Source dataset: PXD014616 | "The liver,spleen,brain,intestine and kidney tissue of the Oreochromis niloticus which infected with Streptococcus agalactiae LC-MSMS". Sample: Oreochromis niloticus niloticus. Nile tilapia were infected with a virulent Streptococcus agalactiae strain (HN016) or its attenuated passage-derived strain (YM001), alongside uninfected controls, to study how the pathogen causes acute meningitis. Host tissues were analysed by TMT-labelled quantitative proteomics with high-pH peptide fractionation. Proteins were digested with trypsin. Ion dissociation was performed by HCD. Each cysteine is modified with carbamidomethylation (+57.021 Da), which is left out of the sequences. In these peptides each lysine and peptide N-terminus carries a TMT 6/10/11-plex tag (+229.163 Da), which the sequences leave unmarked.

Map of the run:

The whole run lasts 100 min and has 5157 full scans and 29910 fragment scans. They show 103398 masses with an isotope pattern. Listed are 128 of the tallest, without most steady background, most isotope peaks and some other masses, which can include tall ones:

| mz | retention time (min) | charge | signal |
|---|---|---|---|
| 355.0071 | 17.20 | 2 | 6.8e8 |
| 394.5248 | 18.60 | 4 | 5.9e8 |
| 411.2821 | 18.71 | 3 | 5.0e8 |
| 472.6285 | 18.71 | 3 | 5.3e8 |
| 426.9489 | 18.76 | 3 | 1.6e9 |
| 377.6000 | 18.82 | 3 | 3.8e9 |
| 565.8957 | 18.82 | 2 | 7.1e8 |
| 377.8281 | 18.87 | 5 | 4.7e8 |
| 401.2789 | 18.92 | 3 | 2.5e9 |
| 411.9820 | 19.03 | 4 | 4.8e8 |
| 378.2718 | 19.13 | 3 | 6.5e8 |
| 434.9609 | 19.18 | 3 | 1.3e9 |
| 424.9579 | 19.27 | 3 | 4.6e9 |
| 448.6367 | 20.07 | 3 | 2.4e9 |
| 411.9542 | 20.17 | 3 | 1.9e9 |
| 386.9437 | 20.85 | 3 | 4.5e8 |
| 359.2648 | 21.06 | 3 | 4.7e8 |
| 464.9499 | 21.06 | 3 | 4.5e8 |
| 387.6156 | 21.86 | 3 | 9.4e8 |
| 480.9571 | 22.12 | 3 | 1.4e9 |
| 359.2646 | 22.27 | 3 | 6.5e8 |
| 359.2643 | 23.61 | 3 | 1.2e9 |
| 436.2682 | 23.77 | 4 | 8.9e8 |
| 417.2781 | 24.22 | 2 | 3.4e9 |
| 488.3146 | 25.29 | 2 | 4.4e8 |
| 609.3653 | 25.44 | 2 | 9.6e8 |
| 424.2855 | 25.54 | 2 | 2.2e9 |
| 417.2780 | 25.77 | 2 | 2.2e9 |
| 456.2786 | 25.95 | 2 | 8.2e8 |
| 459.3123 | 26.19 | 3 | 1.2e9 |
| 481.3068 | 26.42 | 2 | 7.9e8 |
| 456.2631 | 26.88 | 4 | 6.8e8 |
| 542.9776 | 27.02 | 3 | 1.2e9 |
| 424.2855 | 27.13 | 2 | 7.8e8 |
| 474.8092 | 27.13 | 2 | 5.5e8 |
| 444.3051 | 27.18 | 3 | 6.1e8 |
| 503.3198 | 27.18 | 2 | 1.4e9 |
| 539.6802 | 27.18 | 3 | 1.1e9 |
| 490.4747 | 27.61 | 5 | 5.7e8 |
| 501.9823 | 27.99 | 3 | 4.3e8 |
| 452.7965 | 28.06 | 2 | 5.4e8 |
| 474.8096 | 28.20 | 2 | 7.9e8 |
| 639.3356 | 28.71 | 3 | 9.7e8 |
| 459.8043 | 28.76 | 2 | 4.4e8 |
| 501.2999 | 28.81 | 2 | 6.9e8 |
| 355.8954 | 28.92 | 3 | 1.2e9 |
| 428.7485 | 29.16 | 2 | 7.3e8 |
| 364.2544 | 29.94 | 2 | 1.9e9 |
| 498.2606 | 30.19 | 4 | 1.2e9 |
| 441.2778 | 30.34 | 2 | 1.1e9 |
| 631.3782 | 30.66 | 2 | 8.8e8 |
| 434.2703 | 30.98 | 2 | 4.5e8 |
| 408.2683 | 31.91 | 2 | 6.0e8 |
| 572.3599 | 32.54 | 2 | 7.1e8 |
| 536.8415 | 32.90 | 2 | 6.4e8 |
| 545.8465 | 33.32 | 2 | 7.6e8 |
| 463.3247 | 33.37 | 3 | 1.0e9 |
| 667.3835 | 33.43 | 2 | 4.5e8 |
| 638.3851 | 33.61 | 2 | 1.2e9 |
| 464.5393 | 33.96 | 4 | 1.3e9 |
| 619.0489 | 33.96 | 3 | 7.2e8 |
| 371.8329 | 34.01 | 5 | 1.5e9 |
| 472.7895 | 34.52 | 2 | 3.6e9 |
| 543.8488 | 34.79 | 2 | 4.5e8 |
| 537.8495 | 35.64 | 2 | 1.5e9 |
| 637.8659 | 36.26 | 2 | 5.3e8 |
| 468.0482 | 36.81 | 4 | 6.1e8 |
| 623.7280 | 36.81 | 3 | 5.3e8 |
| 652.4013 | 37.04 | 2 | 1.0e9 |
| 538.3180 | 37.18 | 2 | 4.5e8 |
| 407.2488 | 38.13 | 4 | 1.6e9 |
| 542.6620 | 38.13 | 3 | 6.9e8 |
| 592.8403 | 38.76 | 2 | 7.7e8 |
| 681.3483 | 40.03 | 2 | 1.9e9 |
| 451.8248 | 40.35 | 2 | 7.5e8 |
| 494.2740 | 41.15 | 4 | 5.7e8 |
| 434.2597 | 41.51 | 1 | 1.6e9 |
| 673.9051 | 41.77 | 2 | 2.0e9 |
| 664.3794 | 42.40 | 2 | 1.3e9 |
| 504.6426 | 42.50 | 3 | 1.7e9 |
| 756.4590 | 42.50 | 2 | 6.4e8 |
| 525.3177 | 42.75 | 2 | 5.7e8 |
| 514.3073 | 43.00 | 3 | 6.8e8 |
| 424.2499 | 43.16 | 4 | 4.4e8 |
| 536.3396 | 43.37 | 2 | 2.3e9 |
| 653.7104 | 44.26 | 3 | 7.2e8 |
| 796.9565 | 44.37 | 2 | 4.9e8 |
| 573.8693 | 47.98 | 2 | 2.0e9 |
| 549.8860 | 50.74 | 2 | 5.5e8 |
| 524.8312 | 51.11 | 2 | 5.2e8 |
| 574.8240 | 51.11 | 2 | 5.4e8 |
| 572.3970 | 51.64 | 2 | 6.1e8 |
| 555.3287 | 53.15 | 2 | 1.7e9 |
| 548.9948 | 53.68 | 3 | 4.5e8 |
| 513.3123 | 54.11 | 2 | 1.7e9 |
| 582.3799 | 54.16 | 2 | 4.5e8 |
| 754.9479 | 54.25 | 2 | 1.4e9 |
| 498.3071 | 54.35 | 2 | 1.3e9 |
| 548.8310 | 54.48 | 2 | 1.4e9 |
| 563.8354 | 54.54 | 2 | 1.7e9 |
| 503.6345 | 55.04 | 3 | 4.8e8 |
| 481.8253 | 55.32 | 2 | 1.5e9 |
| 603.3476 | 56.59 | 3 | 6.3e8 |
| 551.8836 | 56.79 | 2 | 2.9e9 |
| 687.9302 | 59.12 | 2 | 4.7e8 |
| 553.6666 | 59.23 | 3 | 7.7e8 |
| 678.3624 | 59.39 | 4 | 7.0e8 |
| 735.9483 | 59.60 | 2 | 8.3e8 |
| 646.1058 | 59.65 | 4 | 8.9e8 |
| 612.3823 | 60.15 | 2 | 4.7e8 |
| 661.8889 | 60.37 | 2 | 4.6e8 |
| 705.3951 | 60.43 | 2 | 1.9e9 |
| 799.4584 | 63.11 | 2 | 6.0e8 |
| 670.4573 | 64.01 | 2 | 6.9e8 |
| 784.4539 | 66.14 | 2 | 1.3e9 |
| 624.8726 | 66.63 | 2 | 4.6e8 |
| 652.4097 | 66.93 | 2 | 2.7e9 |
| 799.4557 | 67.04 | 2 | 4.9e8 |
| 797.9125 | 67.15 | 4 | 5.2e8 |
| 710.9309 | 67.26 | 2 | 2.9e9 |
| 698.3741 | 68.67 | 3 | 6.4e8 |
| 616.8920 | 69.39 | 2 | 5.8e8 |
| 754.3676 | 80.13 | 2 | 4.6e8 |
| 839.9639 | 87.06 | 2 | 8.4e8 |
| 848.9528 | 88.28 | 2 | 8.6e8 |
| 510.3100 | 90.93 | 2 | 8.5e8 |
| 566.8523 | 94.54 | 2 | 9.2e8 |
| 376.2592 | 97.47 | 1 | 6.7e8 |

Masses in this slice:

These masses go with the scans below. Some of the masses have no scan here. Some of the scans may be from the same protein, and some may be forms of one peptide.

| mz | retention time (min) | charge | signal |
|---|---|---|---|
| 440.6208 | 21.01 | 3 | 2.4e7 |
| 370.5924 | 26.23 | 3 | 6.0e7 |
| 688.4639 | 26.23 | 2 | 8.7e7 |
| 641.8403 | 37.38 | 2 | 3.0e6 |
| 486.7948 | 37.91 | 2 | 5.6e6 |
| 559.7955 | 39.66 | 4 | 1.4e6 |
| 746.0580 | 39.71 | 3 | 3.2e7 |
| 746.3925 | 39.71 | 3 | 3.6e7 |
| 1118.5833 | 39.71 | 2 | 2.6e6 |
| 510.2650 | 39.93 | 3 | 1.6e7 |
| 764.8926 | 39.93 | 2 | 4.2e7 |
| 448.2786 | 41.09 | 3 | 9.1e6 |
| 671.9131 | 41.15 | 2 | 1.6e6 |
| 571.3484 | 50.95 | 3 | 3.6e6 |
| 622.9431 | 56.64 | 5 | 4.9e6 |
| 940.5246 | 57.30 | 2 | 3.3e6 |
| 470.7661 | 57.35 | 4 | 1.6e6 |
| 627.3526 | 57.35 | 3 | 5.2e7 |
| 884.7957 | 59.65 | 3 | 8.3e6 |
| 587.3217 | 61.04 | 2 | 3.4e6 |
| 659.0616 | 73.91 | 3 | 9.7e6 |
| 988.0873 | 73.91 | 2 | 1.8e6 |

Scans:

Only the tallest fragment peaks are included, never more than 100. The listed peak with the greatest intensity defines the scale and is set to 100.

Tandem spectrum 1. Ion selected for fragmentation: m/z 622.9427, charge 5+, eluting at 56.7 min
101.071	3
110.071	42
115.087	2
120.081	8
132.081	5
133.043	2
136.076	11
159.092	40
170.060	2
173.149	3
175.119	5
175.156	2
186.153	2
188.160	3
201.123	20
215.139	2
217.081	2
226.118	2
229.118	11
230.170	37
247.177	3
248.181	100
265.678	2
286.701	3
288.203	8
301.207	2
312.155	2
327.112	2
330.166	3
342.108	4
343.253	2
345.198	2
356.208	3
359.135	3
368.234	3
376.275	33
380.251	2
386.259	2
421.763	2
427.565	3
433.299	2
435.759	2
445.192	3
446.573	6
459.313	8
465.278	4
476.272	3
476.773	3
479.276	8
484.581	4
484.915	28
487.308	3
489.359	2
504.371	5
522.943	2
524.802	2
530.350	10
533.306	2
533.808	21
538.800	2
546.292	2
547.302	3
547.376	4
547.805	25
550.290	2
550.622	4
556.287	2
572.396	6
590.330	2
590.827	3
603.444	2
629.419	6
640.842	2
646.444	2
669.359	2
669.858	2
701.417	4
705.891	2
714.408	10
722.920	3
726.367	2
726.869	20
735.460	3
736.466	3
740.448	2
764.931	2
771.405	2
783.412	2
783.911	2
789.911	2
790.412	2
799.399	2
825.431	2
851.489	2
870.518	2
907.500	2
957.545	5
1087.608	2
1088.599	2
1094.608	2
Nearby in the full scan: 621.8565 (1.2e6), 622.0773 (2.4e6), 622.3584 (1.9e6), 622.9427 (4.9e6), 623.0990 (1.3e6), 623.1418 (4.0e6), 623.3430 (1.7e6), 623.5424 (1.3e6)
Best match: no confident match

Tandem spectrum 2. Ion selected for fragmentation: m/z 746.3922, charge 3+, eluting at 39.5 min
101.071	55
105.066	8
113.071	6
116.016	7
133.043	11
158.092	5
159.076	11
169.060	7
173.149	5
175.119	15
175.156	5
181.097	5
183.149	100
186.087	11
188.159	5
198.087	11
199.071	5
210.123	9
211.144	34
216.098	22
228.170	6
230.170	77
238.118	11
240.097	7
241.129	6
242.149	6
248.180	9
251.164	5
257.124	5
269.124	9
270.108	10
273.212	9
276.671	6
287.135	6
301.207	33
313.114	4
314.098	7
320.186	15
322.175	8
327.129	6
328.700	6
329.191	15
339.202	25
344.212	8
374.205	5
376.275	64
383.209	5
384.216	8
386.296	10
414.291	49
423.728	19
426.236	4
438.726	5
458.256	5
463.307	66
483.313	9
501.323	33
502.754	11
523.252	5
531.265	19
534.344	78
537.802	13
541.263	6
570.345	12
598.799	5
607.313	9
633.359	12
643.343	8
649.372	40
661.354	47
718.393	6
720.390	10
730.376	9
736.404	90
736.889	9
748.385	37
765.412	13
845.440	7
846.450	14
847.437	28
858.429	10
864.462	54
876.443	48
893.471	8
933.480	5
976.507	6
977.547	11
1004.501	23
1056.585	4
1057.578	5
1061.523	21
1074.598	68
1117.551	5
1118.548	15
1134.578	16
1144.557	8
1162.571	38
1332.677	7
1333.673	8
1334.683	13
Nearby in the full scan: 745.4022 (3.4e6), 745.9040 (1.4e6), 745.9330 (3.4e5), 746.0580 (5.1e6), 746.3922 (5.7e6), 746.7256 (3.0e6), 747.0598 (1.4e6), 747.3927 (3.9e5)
Best match: AISCSQQGTPIQSDASK with an M+1 precursor
Confidence: 99%
Not ruled out: n/a
From: Filamin A (flna, I3KN85)
Annotated peaks:
- 101.071: imm(Q)
- 133.043: imm(C(cam))
- 158.092: QG-CO internal
- 159.076: GT internal
- 183.149: PI-CO internal
- 186.087: QG internal
- 198.087: SQ-H2O internal
- 211.144: PI internal
- 216.098: SQ internal
- 230.170: whole tag
- 242.149: IQ internal
- 257.124: QQ internal
- 269.124: QGT-H2O internal
- 273.212: a1
- 287.135: QGT internal
- 301.207: b1
- 339.202: PIQ internal
- 376.275: y1
- 386.296: a2
- 414.291: b2
- 423.728: y6-H2O(2+)
- 426.236: PIQS internal
- 463.307: y2
- 483.313: b3-H2O
- 501.323: b3
- 534.344: y3
- 537.802: y8(2+)
- 541.263: PIQSD internal
- 633.359: a4
- 643.343: b4-H2O
- 649.372: y4
- 661.354: b4
- 718.393: y5-H2O
- 720.390: a5
- 730.376: b5-H2O
- 736.404: y5
- 748.385: b5
- 846.450: y6-H2O
- 847.437: y6-NH3
- 858.429: b6-H2O
- 864.462: y6
- 876.443: b6
- 976.507: a7
- 977.547: y7
- 1004.501: b7
- 1056.585: y8-H2O
- 1057.578: y8-NH3
- 1061.523: b8
- 1074.598: y8
- 1134.578: a9
- 1144.557: b9-H2O
- 1162.571: b9

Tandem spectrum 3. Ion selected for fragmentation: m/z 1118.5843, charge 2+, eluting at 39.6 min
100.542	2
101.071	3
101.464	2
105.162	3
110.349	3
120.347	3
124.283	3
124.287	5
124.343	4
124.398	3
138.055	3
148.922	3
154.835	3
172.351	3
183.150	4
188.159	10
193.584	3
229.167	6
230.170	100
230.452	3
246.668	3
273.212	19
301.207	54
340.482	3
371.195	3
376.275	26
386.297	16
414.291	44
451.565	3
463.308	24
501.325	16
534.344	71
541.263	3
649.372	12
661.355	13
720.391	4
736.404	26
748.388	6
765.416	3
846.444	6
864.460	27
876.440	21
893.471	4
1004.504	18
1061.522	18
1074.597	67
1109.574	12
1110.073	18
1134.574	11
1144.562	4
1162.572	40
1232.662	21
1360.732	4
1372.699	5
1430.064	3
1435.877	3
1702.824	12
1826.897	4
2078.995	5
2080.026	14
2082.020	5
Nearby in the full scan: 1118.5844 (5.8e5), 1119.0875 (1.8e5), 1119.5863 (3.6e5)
Best match: AISCSQQGTPIQSDASK
Confidence: 99%
Not ruled out: n/a
From: Filamin A (flna, I3KN85)
Annotated peaks:
- 101.071: imm(Q)
- 230.170: whole tag
- 273.212: a1
- 301.207: b1
- 376.275: y1
- 386.297: a2
- 414.291: b2
- 463.308: y2
- 501.325: b3
- 534.344: y3
- 541.263: PIQSD internal
- 649.372: y4
- 661.355: b4
- 720.391: a5
- 736.404: y5
- 748.388: b5
- 846.444: y6-H2O
- 864.460: y6
- 876.440: b6
- 1004.504: b7
- 1061.522: b8
- 1074.597: y8
- 1109.574: p-H2O(2+)
- 1110.073: p-NH3(2+)
- 1134.574: a9
- 1144.562: b9-H2O
- 1162.572: b9
- 1232.662: y10
- 1360.732: y11
- 1372.699: b11
- 1702.824: b14

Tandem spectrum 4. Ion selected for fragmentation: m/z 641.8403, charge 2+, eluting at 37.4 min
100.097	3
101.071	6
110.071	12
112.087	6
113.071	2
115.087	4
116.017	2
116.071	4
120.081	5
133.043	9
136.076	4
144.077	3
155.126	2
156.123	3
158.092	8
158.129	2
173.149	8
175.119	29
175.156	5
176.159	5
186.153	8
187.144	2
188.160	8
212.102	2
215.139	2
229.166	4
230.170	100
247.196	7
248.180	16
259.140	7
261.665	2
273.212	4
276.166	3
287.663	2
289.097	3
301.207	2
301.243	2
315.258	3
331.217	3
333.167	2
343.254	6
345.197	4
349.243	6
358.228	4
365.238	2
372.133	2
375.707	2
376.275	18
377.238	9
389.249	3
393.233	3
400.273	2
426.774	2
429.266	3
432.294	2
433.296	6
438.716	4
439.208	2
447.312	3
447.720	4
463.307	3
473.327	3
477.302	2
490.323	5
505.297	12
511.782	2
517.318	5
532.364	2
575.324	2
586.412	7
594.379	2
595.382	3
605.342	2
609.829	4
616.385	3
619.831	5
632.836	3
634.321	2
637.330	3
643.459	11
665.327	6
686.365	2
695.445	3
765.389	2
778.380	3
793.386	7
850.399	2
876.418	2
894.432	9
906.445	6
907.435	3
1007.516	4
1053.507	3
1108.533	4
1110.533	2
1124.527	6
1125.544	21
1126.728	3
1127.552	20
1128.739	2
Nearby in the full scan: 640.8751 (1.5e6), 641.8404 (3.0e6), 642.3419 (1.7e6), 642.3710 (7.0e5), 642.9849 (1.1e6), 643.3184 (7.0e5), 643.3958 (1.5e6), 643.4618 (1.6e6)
Best match: FQCQTLTR
Confidence: 99%
Not ruled out: n/a
From: SKICH domain-containing protein (calcoco2, I3KP83)
Annotated peaks:
- 101.071: imm(Q)
- 112.087: imm(R-NH3)
- 120.081: imm(F)
- 133.043: imm(C(cam))
- 158.092: y1-NH3
- 175.119: y1
- 230.170: whole tag
- 259.140: y2-NH3
- 276.166: y2
- 349.243: a1
- 377.238: b1
- 389.249: y3
- 477.302: a2
- 505.297: b2
- 632.836: p-H2O(2+)
- 637.330: a3
- 665.327: b3
- 765.389: a4
- 778.380: y6
- 793.386: b4
- 876.418: b5-H2O
- 894.432: b5
- 906.445: y7
- 1007.516: b6

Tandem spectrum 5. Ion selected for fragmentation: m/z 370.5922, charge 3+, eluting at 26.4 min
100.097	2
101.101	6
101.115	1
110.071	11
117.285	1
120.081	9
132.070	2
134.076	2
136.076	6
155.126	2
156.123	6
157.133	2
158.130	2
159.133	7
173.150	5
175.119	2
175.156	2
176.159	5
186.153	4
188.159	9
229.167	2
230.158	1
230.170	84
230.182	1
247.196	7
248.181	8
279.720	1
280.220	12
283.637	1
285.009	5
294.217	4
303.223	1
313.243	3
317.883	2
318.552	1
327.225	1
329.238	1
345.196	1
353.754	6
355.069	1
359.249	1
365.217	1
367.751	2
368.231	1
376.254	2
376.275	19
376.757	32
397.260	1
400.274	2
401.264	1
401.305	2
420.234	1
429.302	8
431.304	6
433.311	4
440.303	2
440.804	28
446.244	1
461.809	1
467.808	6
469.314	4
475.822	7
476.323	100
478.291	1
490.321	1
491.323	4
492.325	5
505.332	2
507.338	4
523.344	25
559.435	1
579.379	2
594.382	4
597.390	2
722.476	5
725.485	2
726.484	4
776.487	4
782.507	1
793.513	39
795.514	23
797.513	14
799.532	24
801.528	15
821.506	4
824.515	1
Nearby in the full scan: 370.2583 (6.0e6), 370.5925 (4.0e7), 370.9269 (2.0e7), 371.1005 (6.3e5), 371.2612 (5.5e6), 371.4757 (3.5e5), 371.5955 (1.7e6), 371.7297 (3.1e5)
Best match: unidentified

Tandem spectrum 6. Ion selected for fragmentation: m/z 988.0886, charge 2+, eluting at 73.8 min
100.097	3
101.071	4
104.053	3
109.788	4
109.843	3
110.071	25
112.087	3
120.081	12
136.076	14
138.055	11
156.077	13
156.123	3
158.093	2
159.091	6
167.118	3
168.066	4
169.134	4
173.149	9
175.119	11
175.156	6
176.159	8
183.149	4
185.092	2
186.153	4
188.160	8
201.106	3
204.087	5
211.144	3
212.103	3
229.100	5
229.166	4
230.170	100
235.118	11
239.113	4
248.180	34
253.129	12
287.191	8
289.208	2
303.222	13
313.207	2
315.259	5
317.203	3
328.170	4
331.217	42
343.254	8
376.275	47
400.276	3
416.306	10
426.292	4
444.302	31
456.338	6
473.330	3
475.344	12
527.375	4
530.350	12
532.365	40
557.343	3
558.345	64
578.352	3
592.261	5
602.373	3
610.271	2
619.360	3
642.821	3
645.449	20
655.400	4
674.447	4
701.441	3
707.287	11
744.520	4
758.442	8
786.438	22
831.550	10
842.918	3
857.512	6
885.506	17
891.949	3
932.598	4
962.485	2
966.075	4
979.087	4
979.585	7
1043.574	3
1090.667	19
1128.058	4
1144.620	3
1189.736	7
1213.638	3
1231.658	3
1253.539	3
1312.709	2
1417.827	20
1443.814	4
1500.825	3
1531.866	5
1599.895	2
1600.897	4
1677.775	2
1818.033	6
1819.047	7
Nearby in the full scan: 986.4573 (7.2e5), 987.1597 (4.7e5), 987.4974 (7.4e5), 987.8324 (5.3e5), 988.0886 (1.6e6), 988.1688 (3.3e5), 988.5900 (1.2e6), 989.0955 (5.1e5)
Best match: TLNPMVTGTSVLGVK
Confidence: 99%
Not ruled out: n/a
From: Proteasome subunit beta (PSMB4, I3J7Z6)
Annotated peaks:
- 104.053: imm(M)
- 201.106: PM-CO internal
- 212.103: NP internal
- 229.100: PM internal
- 230.170: whole tag
- 303.222: a1
- 328.170: PMV internal
- 331.217: b1
- 376.275: y1
- 416.306: a2
- 426.292: b2-H2O
- 444.302: b2
- 475.344: y2
- 530.350: a3
- 532.365: y3
- 558.345: b3
- 645.449: y4
- 655.400: b4
- 744.520: y5
- 758.442: a5
- 786.438: b5
- 831.550: y6
- 857.512: a6
- 885.506: b6
- 932.598: y7
- 979.087: p-H2O(2+)
- 979.585: p-H2O(2+)+i
- 1043.574: b8
- 1090.667: y9
- 1144.620: b9
- 1189.736: y10
- 1213.638: b10-H2O
- 1231.658: b10
- 1312.709: b11-H2O
- 1417.827: y12
- 1443.814: b12
- 1500.825: b13
- 1531.866: y13
- 1599.895: b14
- 1600.897: b14+i

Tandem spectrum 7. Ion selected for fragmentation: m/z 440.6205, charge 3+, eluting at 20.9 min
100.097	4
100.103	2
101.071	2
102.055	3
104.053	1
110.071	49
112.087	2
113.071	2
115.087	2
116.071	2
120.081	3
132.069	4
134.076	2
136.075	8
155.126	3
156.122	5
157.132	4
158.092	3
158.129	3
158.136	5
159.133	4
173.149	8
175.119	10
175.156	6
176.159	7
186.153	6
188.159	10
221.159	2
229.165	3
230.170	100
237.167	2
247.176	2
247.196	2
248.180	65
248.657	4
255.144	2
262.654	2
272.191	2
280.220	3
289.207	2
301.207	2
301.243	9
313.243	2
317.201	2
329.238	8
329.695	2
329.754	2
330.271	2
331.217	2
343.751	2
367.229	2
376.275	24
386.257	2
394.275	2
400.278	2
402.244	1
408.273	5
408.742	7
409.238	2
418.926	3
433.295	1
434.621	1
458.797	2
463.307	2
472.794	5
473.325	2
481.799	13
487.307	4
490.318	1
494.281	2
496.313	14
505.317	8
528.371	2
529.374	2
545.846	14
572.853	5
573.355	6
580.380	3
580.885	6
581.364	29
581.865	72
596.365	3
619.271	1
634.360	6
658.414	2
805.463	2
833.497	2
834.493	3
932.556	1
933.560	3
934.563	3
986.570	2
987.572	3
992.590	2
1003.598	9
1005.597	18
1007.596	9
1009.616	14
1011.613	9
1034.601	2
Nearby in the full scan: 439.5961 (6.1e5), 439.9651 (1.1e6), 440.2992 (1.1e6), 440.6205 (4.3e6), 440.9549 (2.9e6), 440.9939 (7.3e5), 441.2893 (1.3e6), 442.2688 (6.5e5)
Best match: none found

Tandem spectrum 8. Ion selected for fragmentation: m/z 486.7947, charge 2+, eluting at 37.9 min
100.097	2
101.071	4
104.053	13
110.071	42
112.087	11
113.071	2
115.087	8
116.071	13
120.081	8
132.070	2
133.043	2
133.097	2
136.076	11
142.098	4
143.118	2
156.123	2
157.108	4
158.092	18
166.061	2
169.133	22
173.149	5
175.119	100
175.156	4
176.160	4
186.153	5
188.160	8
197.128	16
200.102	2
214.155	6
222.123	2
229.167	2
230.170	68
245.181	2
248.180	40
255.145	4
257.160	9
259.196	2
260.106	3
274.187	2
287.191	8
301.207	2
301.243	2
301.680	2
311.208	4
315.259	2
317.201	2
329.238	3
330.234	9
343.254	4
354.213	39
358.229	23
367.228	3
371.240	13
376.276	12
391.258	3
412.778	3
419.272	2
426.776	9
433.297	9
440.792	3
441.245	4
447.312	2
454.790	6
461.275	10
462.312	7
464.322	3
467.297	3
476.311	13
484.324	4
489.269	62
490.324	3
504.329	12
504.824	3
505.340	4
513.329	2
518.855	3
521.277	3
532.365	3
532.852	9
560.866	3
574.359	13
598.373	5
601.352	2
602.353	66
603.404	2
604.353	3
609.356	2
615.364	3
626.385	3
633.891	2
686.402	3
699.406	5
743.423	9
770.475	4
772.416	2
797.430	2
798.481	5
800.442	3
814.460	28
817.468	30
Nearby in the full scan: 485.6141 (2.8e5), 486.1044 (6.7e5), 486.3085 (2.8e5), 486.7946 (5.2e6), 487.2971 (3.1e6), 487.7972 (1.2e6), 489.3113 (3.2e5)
Best match: GAMLPVR
Confidence: 99%
Not ruled out: n/a
From: S-adenosylmethionine synthase (MAT2A, I3K6L3)
Annotated peaks:
- 104.053: imm(M)
- 112.087: imm(R-NH3)
- 157.108: y1-H2O
- 158.092: y1-NH3
- 169.133: PV-CO internal
- 175.119: y1
- 197.128: PV internal
- 230.170: whole tag
- 257.160: y2-NH3
- 259.196: a1
- 274.187: y2
- 287.191: b1
- 330.234: a2
- 354.213: y3-NH3
- 358.229: b2
- 371.240: y3
- 461.275: a3
- 467.297: y4-NH3
- 484.324: y4
- 489.269: b3
- 574.359: a4
- 602.353: b4
- 615.364: y5
- 686.402: y6
- 699.406: b5
- 770.475: a6
- 798.481: b6

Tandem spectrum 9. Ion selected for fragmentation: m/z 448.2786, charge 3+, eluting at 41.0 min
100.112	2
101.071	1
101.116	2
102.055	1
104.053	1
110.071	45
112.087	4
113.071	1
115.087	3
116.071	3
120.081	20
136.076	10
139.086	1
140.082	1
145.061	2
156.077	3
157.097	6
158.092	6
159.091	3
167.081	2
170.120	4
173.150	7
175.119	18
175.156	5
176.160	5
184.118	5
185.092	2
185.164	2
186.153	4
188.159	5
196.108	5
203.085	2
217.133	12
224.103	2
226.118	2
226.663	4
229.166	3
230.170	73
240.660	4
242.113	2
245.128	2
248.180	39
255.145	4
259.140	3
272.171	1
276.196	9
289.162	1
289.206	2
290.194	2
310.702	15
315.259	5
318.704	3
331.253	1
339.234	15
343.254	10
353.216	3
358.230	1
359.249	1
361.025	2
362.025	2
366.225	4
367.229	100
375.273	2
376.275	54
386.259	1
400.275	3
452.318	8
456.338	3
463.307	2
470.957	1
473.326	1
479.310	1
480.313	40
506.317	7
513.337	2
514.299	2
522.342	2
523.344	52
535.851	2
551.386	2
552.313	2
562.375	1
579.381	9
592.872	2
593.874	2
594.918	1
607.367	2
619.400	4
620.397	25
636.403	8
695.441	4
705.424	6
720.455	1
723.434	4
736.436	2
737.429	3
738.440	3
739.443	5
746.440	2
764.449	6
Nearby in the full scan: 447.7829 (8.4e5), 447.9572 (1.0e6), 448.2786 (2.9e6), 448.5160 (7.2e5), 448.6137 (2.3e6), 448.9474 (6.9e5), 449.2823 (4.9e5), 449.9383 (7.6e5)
Best match: HIVGSPFK
Confidence: 99%
Not ruled out: n/a
From: Filamin A (flna, I3KN85)
Annotated peaks:
- 110.071: imm(H)
- 120.081: imm(F)
- 145.061: GS internal
- 157.097: VG internal
- 167.081: SP-H2O internal
- 184.118: b1(2+)
- 185.092: SP internal
- 217.133: PF-CO internal
- 224.103: GSP-H2O internal
- 230.170: whole tag
- 240.660: b2(2+)
- 242.113: GSP internal
- 245.128: PF internal
- 290.194: b3(2+)
- 310.702: y3(2+)
- 318.704: b4(2+)
- 339.234: a1
- 353.216: b5-H2O(2+)
- 359.249: y1-NH3
- 367.229: b1
- 376.275: y1
- 452.318: a2
- 480.313: b2
- 506.317: y2-NH3
- 523.344: y2
- 551.386: a3
- 579.381: b3
- 620.397: y3
- 636.403: b4
- 695.441: a5
- 705.424: b5-H2O
- 723.434: b5
- 746.440: y5-H2O
- 764.449: y5

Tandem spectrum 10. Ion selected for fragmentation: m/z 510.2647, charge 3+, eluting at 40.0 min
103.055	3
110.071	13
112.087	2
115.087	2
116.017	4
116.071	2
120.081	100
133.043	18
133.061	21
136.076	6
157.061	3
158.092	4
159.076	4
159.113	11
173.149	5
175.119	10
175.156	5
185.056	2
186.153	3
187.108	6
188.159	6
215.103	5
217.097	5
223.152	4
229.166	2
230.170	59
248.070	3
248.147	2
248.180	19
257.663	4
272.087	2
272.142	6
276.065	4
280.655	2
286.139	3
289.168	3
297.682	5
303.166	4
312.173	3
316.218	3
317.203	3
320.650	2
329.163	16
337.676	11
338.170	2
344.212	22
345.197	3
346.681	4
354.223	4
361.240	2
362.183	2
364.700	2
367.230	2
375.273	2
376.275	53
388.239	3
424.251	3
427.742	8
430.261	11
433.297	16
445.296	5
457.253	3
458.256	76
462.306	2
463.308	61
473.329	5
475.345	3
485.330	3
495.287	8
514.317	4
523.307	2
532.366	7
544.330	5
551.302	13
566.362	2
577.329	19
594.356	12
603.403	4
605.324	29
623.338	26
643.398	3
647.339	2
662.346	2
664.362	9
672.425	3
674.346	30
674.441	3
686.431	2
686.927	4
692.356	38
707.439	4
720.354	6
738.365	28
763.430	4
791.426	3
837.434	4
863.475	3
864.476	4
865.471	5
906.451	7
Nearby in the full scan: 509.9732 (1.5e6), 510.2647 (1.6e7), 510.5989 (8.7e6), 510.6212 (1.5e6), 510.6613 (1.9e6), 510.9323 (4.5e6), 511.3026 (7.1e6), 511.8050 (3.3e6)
Best match: NNFSVDCSK
Confidence: 99%
Not ruled out: n/a
From: Filamin A (flna, I3KN85)
Annotated peaks:
- 120.081: imm(F)
- 133.043: imm(C(cam))
- 159.113: SV-CO internal
- 187.108: SV internal
- 215.103: VD internal
- 223.152: y2-H2O(2+)
- 230.170: whole tag
- 248.070: CS internal
- 276.065: DC internal
- 303.166: y3-H2O(2+)
- 312.173: y3(2+)
- 316.218: a1
- 344.212: b1
- 376.275: y1
- 430.261: a2
- 445.296: y2-H2O
- 458.256: b2
- 463.308: y2
- 577.329: a3
- 605.324: b3
- 623.338: y3
- 664.362: a4
- 674.346: b4-H2O
- 692.356: b4
- 720.354: y4-H2O
- 738.365: y4
- 763.430: a5
- 791.426: b5
- 837.434: y5
- 906.451: b6

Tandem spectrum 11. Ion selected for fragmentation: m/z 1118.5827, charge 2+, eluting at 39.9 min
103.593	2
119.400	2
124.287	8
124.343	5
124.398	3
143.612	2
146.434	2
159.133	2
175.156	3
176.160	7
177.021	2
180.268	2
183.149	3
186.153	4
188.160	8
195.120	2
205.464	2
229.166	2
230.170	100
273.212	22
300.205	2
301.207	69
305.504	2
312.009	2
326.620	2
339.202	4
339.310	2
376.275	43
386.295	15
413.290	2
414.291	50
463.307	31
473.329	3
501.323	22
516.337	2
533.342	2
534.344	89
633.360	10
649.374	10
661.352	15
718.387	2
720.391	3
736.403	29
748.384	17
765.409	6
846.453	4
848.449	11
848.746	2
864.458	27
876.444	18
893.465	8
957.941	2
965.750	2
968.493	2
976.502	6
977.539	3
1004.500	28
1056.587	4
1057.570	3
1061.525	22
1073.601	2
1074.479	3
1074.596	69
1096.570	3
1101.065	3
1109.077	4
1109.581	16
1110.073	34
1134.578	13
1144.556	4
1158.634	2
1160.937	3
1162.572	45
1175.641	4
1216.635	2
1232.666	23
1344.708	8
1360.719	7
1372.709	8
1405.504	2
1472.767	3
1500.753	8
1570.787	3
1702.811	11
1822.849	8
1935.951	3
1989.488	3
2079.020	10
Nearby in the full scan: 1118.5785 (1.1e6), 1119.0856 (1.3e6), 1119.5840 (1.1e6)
The same precursor as scan 3 and at about the same time. The peaks in common include scan 3's y2, y3, y4, y5, y6, y8, y10 and y11.
Best match: AISCSQQGTPIQSDASK
Confidence: 99%
Not ruled out: n/a
From: Filamin A (flna, I3KN85)
Annotated peaks:
- 230.170: whole tag
- 273.212: a1
- 301.207: b1
- 339.202: PIQ internal
- 376.275: y1
- 386.295: a2
- 414.291: b2
- 463.307: y2
- 473.329: a3
- 501.323: b3
- 516.337: y3-H2O
- 534.344: y3
- 633.360: a4
- 649.374: y4
- 661.352: b4
- 718.387: y5-H2O
- 720.391: a5
- 736.403: y5
- 748.384: b5
- 846.453: y6-H2O
- 848.449: a6
- 864.458: y6
- 876.444: b6
- 968.493: y16(2+)
- 976.502: a7
- 977.539: y7
- 1004.500: b7
- 1056.587: y8-H2O
- 1057.570: y8-NH3
- 1061.525: b8
- 1074.596: y8
- 1109.581: p-H2O(2+)
- 1110.073: p-NH3(2+)
- 1134.578: a9
- 1144.556: b9-H2O
- 1162.572: b9
- 1175.641: y9
- 1232.666: y10
- 1344.708: a11
- 1360.719: y11
- 1372.709: b11
- 1472.767: a12
- 1500.753: b12
- 1570.787: b13-NH3
- 1702.811: b14
- 1935.951: y16

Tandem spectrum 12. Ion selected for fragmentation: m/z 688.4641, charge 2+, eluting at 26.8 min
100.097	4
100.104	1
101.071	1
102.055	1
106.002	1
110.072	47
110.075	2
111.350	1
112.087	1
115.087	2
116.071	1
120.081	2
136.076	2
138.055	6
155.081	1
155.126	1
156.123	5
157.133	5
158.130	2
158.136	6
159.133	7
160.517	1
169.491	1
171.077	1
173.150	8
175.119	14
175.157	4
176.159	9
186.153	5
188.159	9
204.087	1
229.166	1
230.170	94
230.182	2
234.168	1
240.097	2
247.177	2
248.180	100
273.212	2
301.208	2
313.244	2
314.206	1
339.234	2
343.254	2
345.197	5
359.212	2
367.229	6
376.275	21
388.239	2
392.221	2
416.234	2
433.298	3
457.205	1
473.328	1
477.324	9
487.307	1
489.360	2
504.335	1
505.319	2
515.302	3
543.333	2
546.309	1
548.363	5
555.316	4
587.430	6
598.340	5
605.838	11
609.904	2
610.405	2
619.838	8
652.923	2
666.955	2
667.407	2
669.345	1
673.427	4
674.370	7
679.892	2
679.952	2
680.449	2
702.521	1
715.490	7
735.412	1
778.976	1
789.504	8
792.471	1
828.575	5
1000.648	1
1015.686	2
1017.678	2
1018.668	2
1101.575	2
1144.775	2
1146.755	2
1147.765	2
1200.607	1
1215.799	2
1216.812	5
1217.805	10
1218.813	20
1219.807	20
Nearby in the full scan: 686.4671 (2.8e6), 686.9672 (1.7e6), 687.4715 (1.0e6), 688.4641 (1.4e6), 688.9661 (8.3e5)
Best match: unassigned

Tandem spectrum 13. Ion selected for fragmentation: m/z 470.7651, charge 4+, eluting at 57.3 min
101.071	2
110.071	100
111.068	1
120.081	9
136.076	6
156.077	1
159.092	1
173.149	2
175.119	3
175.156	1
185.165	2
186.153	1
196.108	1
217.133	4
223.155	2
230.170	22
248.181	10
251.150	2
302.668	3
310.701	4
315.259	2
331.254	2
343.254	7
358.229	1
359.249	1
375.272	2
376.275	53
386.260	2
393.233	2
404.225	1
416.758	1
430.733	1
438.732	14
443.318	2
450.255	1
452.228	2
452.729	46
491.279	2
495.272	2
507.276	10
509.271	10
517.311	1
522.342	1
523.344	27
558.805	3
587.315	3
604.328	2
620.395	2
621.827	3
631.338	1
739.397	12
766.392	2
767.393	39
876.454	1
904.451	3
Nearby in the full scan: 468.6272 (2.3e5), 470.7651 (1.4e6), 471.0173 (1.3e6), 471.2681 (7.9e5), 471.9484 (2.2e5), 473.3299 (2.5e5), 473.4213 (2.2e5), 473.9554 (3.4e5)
Relative to scan 9, this peptide measures about 537.22 Da heavier. Shared peaks include that scan's y1, y2, y3 and y3(2+). Moved by the same mass, divided by the ion's charge: that scan's b1 to 904.451 (b6 here), b1(2+) to 452.729 (b6(2+) here), b2(2+) to 509.271 (b7(2+) here), b3(2+) to 558.805 (b8(2+) here), b4(2+) to 587.315 (b9(2+) here).
Best match: YGGPYHIVGSPFK
Confidence: 99%
Not ruled out: n/a
From: Filamin A (flna, I3KN85)
Annotated peaks:
- 110.071: imm(H)
- 120.081: imm(F)
- 136.076: imm(Y)
- 223.155: HI-CO internal
- 230.170: whole tag
- 251.150: HI internal
- 310.701: y3(2+)
- 359.249: y1-NH3
- 376.275: y1
- 393.233: b1
- 450.255: b2
- 452.729: b6(2+)
- 507.276: b3
- 509.271: b7(2+)
- 523.344: y2
- 558.805: b8(2+)
- 587.315: b9(2+)
- 604.328: b4
- 620.395: y3
- 621.827: b10-H2O(2+)
- 739.397: a5
- 767.393: b5
- 876.454: a6
- 904.451: b6

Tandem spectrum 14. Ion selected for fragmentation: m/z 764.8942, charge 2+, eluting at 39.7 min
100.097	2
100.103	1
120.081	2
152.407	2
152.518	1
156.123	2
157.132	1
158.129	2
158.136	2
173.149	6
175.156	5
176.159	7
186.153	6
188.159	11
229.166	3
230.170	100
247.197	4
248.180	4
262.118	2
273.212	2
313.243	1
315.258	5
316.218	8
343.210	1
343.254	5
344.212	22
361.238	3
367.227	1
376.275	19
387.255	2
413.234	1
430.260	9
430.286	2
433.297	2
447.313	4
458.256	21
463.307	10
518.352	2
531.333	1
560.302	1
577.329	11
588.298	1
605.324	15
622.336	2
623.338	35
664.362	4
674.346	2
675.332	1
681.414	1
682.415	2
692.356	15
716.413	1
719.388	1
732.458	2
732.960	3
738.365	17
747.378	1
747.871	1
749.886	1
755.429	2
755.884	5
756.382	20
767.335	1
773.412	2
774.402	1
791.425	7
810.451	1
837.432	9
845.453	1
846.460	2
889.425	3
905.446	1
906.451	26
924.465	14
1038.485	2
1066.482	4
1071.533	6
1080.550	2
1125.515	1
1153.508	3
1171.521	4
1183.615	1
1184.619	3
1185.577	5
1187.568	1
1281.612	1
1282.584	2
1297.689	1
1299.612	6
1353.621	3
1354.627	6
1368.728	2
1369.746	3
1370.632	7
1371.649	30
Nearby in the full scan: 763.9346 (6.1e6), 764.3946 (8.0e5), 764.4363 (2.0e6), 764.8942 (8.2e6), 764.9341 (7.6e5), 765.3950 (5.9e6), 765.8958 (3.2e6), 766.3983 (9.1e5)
The same neutral mass as scan 10, in a different charge state and at about the same time. Shared peaks include scan 10's b4, b5, b6, y1, y2, y3, y4 and y5.
Best match: NNFSVDCSK
Confidence: 99%
Not ruled out: n/a
From: Filamin A (flna, I3KN85)
Annotated peaks:
- 120.081: imm(F)
- 230.170: whole tag
- 262.118: NF internal
- 316.218: a1
- 344.212: b1
- 376.275: y1
- 430.260: a2
- 458.256: b2
- 463.307: y2
- 577.329: a3
- 588.298: b3-NH3
- 605.324: b3
- 623.338: y3
- 664.362: a4
- 674.346: b4-H2O
- 675.332: b4-NH3
- 692.356: b4
- 738.365: y4
- 755.884: p-H2O(2+)
- 756.382: p-NH3(2+)
- 773.412: b5-H2O
- 774.402: b5-NH3
- 791.425: b5
- 837.432: y5
- 889.425: b6-NH3
- 906.451: b6
- 924.465: y6
- 1038.485: a7
- 1066.482: b7
- 1071.533: y7
- 1125.515: a8
- 1153.508: b8
- 1185.577: y8
Further peaks fit a co-eluting peptide: ISTGQEYAAK, charge 2, m/z 763.43; its peaks: b2 430.286, y2 447.313, y3 518.352, b3 531.333, y4 681.414, b5 716.413, y5 810.451, b6 845.453, y9 1183.615

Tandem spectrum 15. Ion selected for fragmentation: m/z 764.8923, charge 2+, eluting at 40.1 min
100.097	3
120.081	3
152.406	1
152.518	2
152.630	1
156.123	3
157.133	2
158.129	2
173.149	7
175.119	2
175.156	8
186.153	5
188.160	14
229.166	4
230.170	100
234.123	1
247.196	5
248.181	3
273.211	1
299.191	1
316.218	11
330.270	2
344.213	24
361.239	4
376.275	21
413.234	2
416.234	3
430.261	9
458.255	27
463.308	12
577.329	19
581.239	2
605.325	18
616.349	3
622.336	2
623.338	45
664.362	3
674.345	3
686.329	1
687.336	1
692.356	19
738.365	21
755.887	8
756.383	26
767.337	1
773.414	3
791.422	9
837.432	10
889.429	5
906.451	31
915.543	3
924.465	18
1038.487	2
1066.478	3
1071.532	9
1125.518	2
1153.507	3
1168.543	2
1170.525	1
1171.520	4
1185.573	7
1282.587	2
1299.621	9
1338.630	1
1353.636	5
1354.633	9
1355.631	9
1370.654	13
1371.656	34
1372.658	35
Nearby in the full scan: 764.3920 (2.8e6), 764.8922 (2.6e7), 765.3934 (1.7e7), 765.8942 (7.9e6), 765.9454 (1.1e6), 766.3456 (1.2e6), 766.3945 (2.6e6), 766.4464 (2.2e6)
The same neutral mass as scan 10, at another charge and at about the same time. Recurring here: scan 10's b4, b5, b6, y1, y2, y3, y4 and y5.
Best match: NNFSVDCSK
Confidence: 99%
Not ruled out: n/a
From: Filamin A (flna, I3KN85)
Annotated peaks:
- 120.081: imm(F)
- 230.170: whole tag
- 316.218: a1
- 344.213: b1
- 376.275: y1
- 430.261: a2
- 458.255: b2
- 463.308: y2
- 577.329: a3
- 605.325: b3
- 623.338: y3
- 664.362: a4
- 674.345: b4-H2O
- 692.356: b4
- 738.365: y4
- 755.887: p-H2O(2+)
- 756.383: p-NH3(2+)
- 773.414: b5-H2O
- 791.422: b5
- 837.432: y5
- 889.429: b6-NH3
- 906.451: b6
- 924.465: y6
- 1038.487: a7
- 1066.478: b7
- 1071.532: y7
- 1125.518: a8
- 1153.507: b8
- 1168.543: y8-NH3
- 1185.573: y8

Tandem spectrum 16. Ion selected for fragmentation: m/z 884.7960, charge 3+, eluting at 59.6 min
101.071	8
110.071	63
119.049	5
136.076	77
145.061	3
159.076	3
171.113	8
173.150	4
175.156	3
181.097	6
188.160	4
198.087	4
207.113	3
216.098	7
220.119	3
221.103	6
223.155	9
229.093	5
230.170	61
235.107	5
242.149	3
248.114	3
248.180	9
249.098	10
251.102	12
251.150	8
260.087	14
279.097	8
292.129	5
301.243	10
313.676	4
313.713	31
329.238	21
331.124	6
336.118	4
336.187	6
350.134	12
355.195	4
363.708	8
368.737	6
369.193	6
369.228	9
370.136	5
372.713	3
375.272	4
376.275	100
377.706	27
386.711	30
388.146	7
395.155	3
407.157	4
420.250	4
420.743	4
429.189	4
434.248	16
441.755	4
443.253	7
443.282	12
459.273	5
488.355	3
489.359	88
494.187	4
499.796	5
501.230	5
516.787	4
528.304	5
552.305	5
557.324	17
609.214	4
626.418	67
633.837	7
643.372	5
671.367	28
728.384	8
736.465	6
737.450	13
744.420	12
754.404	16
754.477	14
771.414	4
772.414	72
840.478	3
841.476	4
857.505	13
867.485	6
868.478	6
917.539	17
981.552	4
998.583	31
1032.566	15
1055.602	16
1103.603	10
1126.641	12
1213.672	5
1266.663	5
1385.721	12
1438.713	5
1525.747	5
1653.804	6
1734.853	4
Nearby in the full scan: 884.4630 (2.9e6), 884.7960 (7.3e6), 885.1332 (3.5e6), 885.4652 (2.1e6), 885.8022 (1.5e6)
Best match: VNNNTILGASGDYADYQHLK with an M+1 precursor
Confidence: 99%
Not ruled out: n/a
From: Proteasome subunit beta (PSMB4, I3J7Z6)
Annotated peaks:
- 101.071: imm(Q)
- 110.071: imm(H)
- 136.076: imm(Y)
- 145.061: SG internal
- 159.076: AS internal
- 171.113: LG internal
- 198.087: NT-H2O internal
- 207.113: YA-CO internal
- 216.098: NT internal
- 223.155: HL-CO internal
- 229.093: NN internal
- 230.170: whole tag
- 235.107: YA internal
- 242.149: LGA internal
- 251.102: DY-CO internal
- 251.150: HL internal
- 260.087: SGD internal
- 279.097: DY internal
- 292.129: YQ internal
- 301.243: a1
- 313.713: y3(2+)
- 329.238: b1
- 331.124: ASGD internal
- 336.118: GDY internal
- 350.134: DYA internal
- 369.228: y4-NH3(2+)
- 376.275: y1
- 407.157: DYQ internal
- 429.189: YQH internal
- 443.282: b2
- 459.273: y5(2+)
- 489.359: y2
- 516.787: y6(2+)
- 552.305: y7(2+)
- 557.324: b3
- 626.418: y3
- 633.837: y8(2+)
- 643.372: a4
- 671.367: b4
- 736.465: y4-H2O
- 737.450: y4-NH3
- 744.420: a5
- 754.404: b5-H2O
- 754.477: y4
- 772.414: b5
- 867.485: b6-H2O
- 868.478: b6-NH3
- 917.539: y5
- 981.552: b7-NH3
- 998.583: b7
- 1032.566: y6
- 1055.602: b8
- 1103.603: y7
- 1126.641: b9
- 1213.672: b10
- 1266.663: y8
- 1385.721: b12
- 1438.713: y10
- 1525.747: y11
- 1653.804: y13
- 1734.853: b15

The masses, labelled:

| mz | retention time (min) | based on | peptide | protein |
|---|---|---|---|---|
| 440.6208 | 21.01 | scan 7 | unassigned | - |
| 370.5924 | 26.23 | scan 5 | unassigned | - |
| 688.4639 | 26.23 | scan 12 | unassigned | - |
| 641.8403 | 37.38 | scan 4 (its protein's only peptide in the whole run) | FQCQTLTR | calcoco2 (rests on one peptide) |
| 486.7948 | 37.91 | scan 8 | GAMLPVR | MAT2A |
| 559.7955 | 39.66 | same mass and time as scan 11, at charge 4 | AISCSQQGTPIQSDASK | flna |
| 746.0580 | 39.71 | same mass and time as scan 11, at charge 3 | AISCSQQGTPIQSDASK | flna |
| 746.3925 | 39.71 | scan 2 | AISCSQQGTPIQSDASK with an M+1 precursor | flna |
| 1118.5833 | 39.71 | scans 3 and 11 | AISCSQQGTPIQSDASK | flna |
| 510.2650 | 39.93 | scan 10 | NNFSVDCSK | flna |
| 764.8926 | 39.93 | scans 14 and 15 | NNFSVDCSK | flna |
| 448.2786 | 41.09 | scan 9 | HIVGSPFK | flna |
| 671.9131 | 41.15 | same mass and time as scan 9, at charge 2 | HIVGSPFK | flna |
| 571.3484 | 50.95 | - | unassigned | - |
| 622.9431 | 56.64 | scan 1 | unassigned | - |
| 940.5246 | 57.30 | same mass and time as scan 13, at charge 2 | YGGPYHIVGSPFK | flna |
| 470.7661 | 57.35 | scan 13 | YGGPYHIVGSPFK | flna |
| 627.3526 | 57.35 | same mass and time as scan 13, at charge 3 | YGGPYHIVGSPFK | flna |
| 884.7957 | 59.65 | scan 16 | VNNNTILGASGDYADYQHLK with an M+1 precursor | PSMB4 |
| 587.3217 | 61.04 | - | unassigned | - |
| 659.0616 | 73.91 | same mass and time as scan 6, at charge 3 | TLNPMVTGTSVLGVK | PSMB4 |
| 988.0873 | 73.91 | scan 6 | TLNPMVTGTSVLGVK | PSMB4 |

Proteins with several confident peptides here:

- Scans 2, 3, 9, 10, 11, 13, 14 and 15: 4 peptides of Filamin A (flna, I3KN85). These scans cover residues 2401-2413, 2441-2457 and 2474-2482 of its 2502 residues.
- Scans 6 and 16: 2 peptides of Proteasome subunit beta (PSMB4, I3J7Z6). These scans cover residues 41-55 and 85-104 of its 259 residues.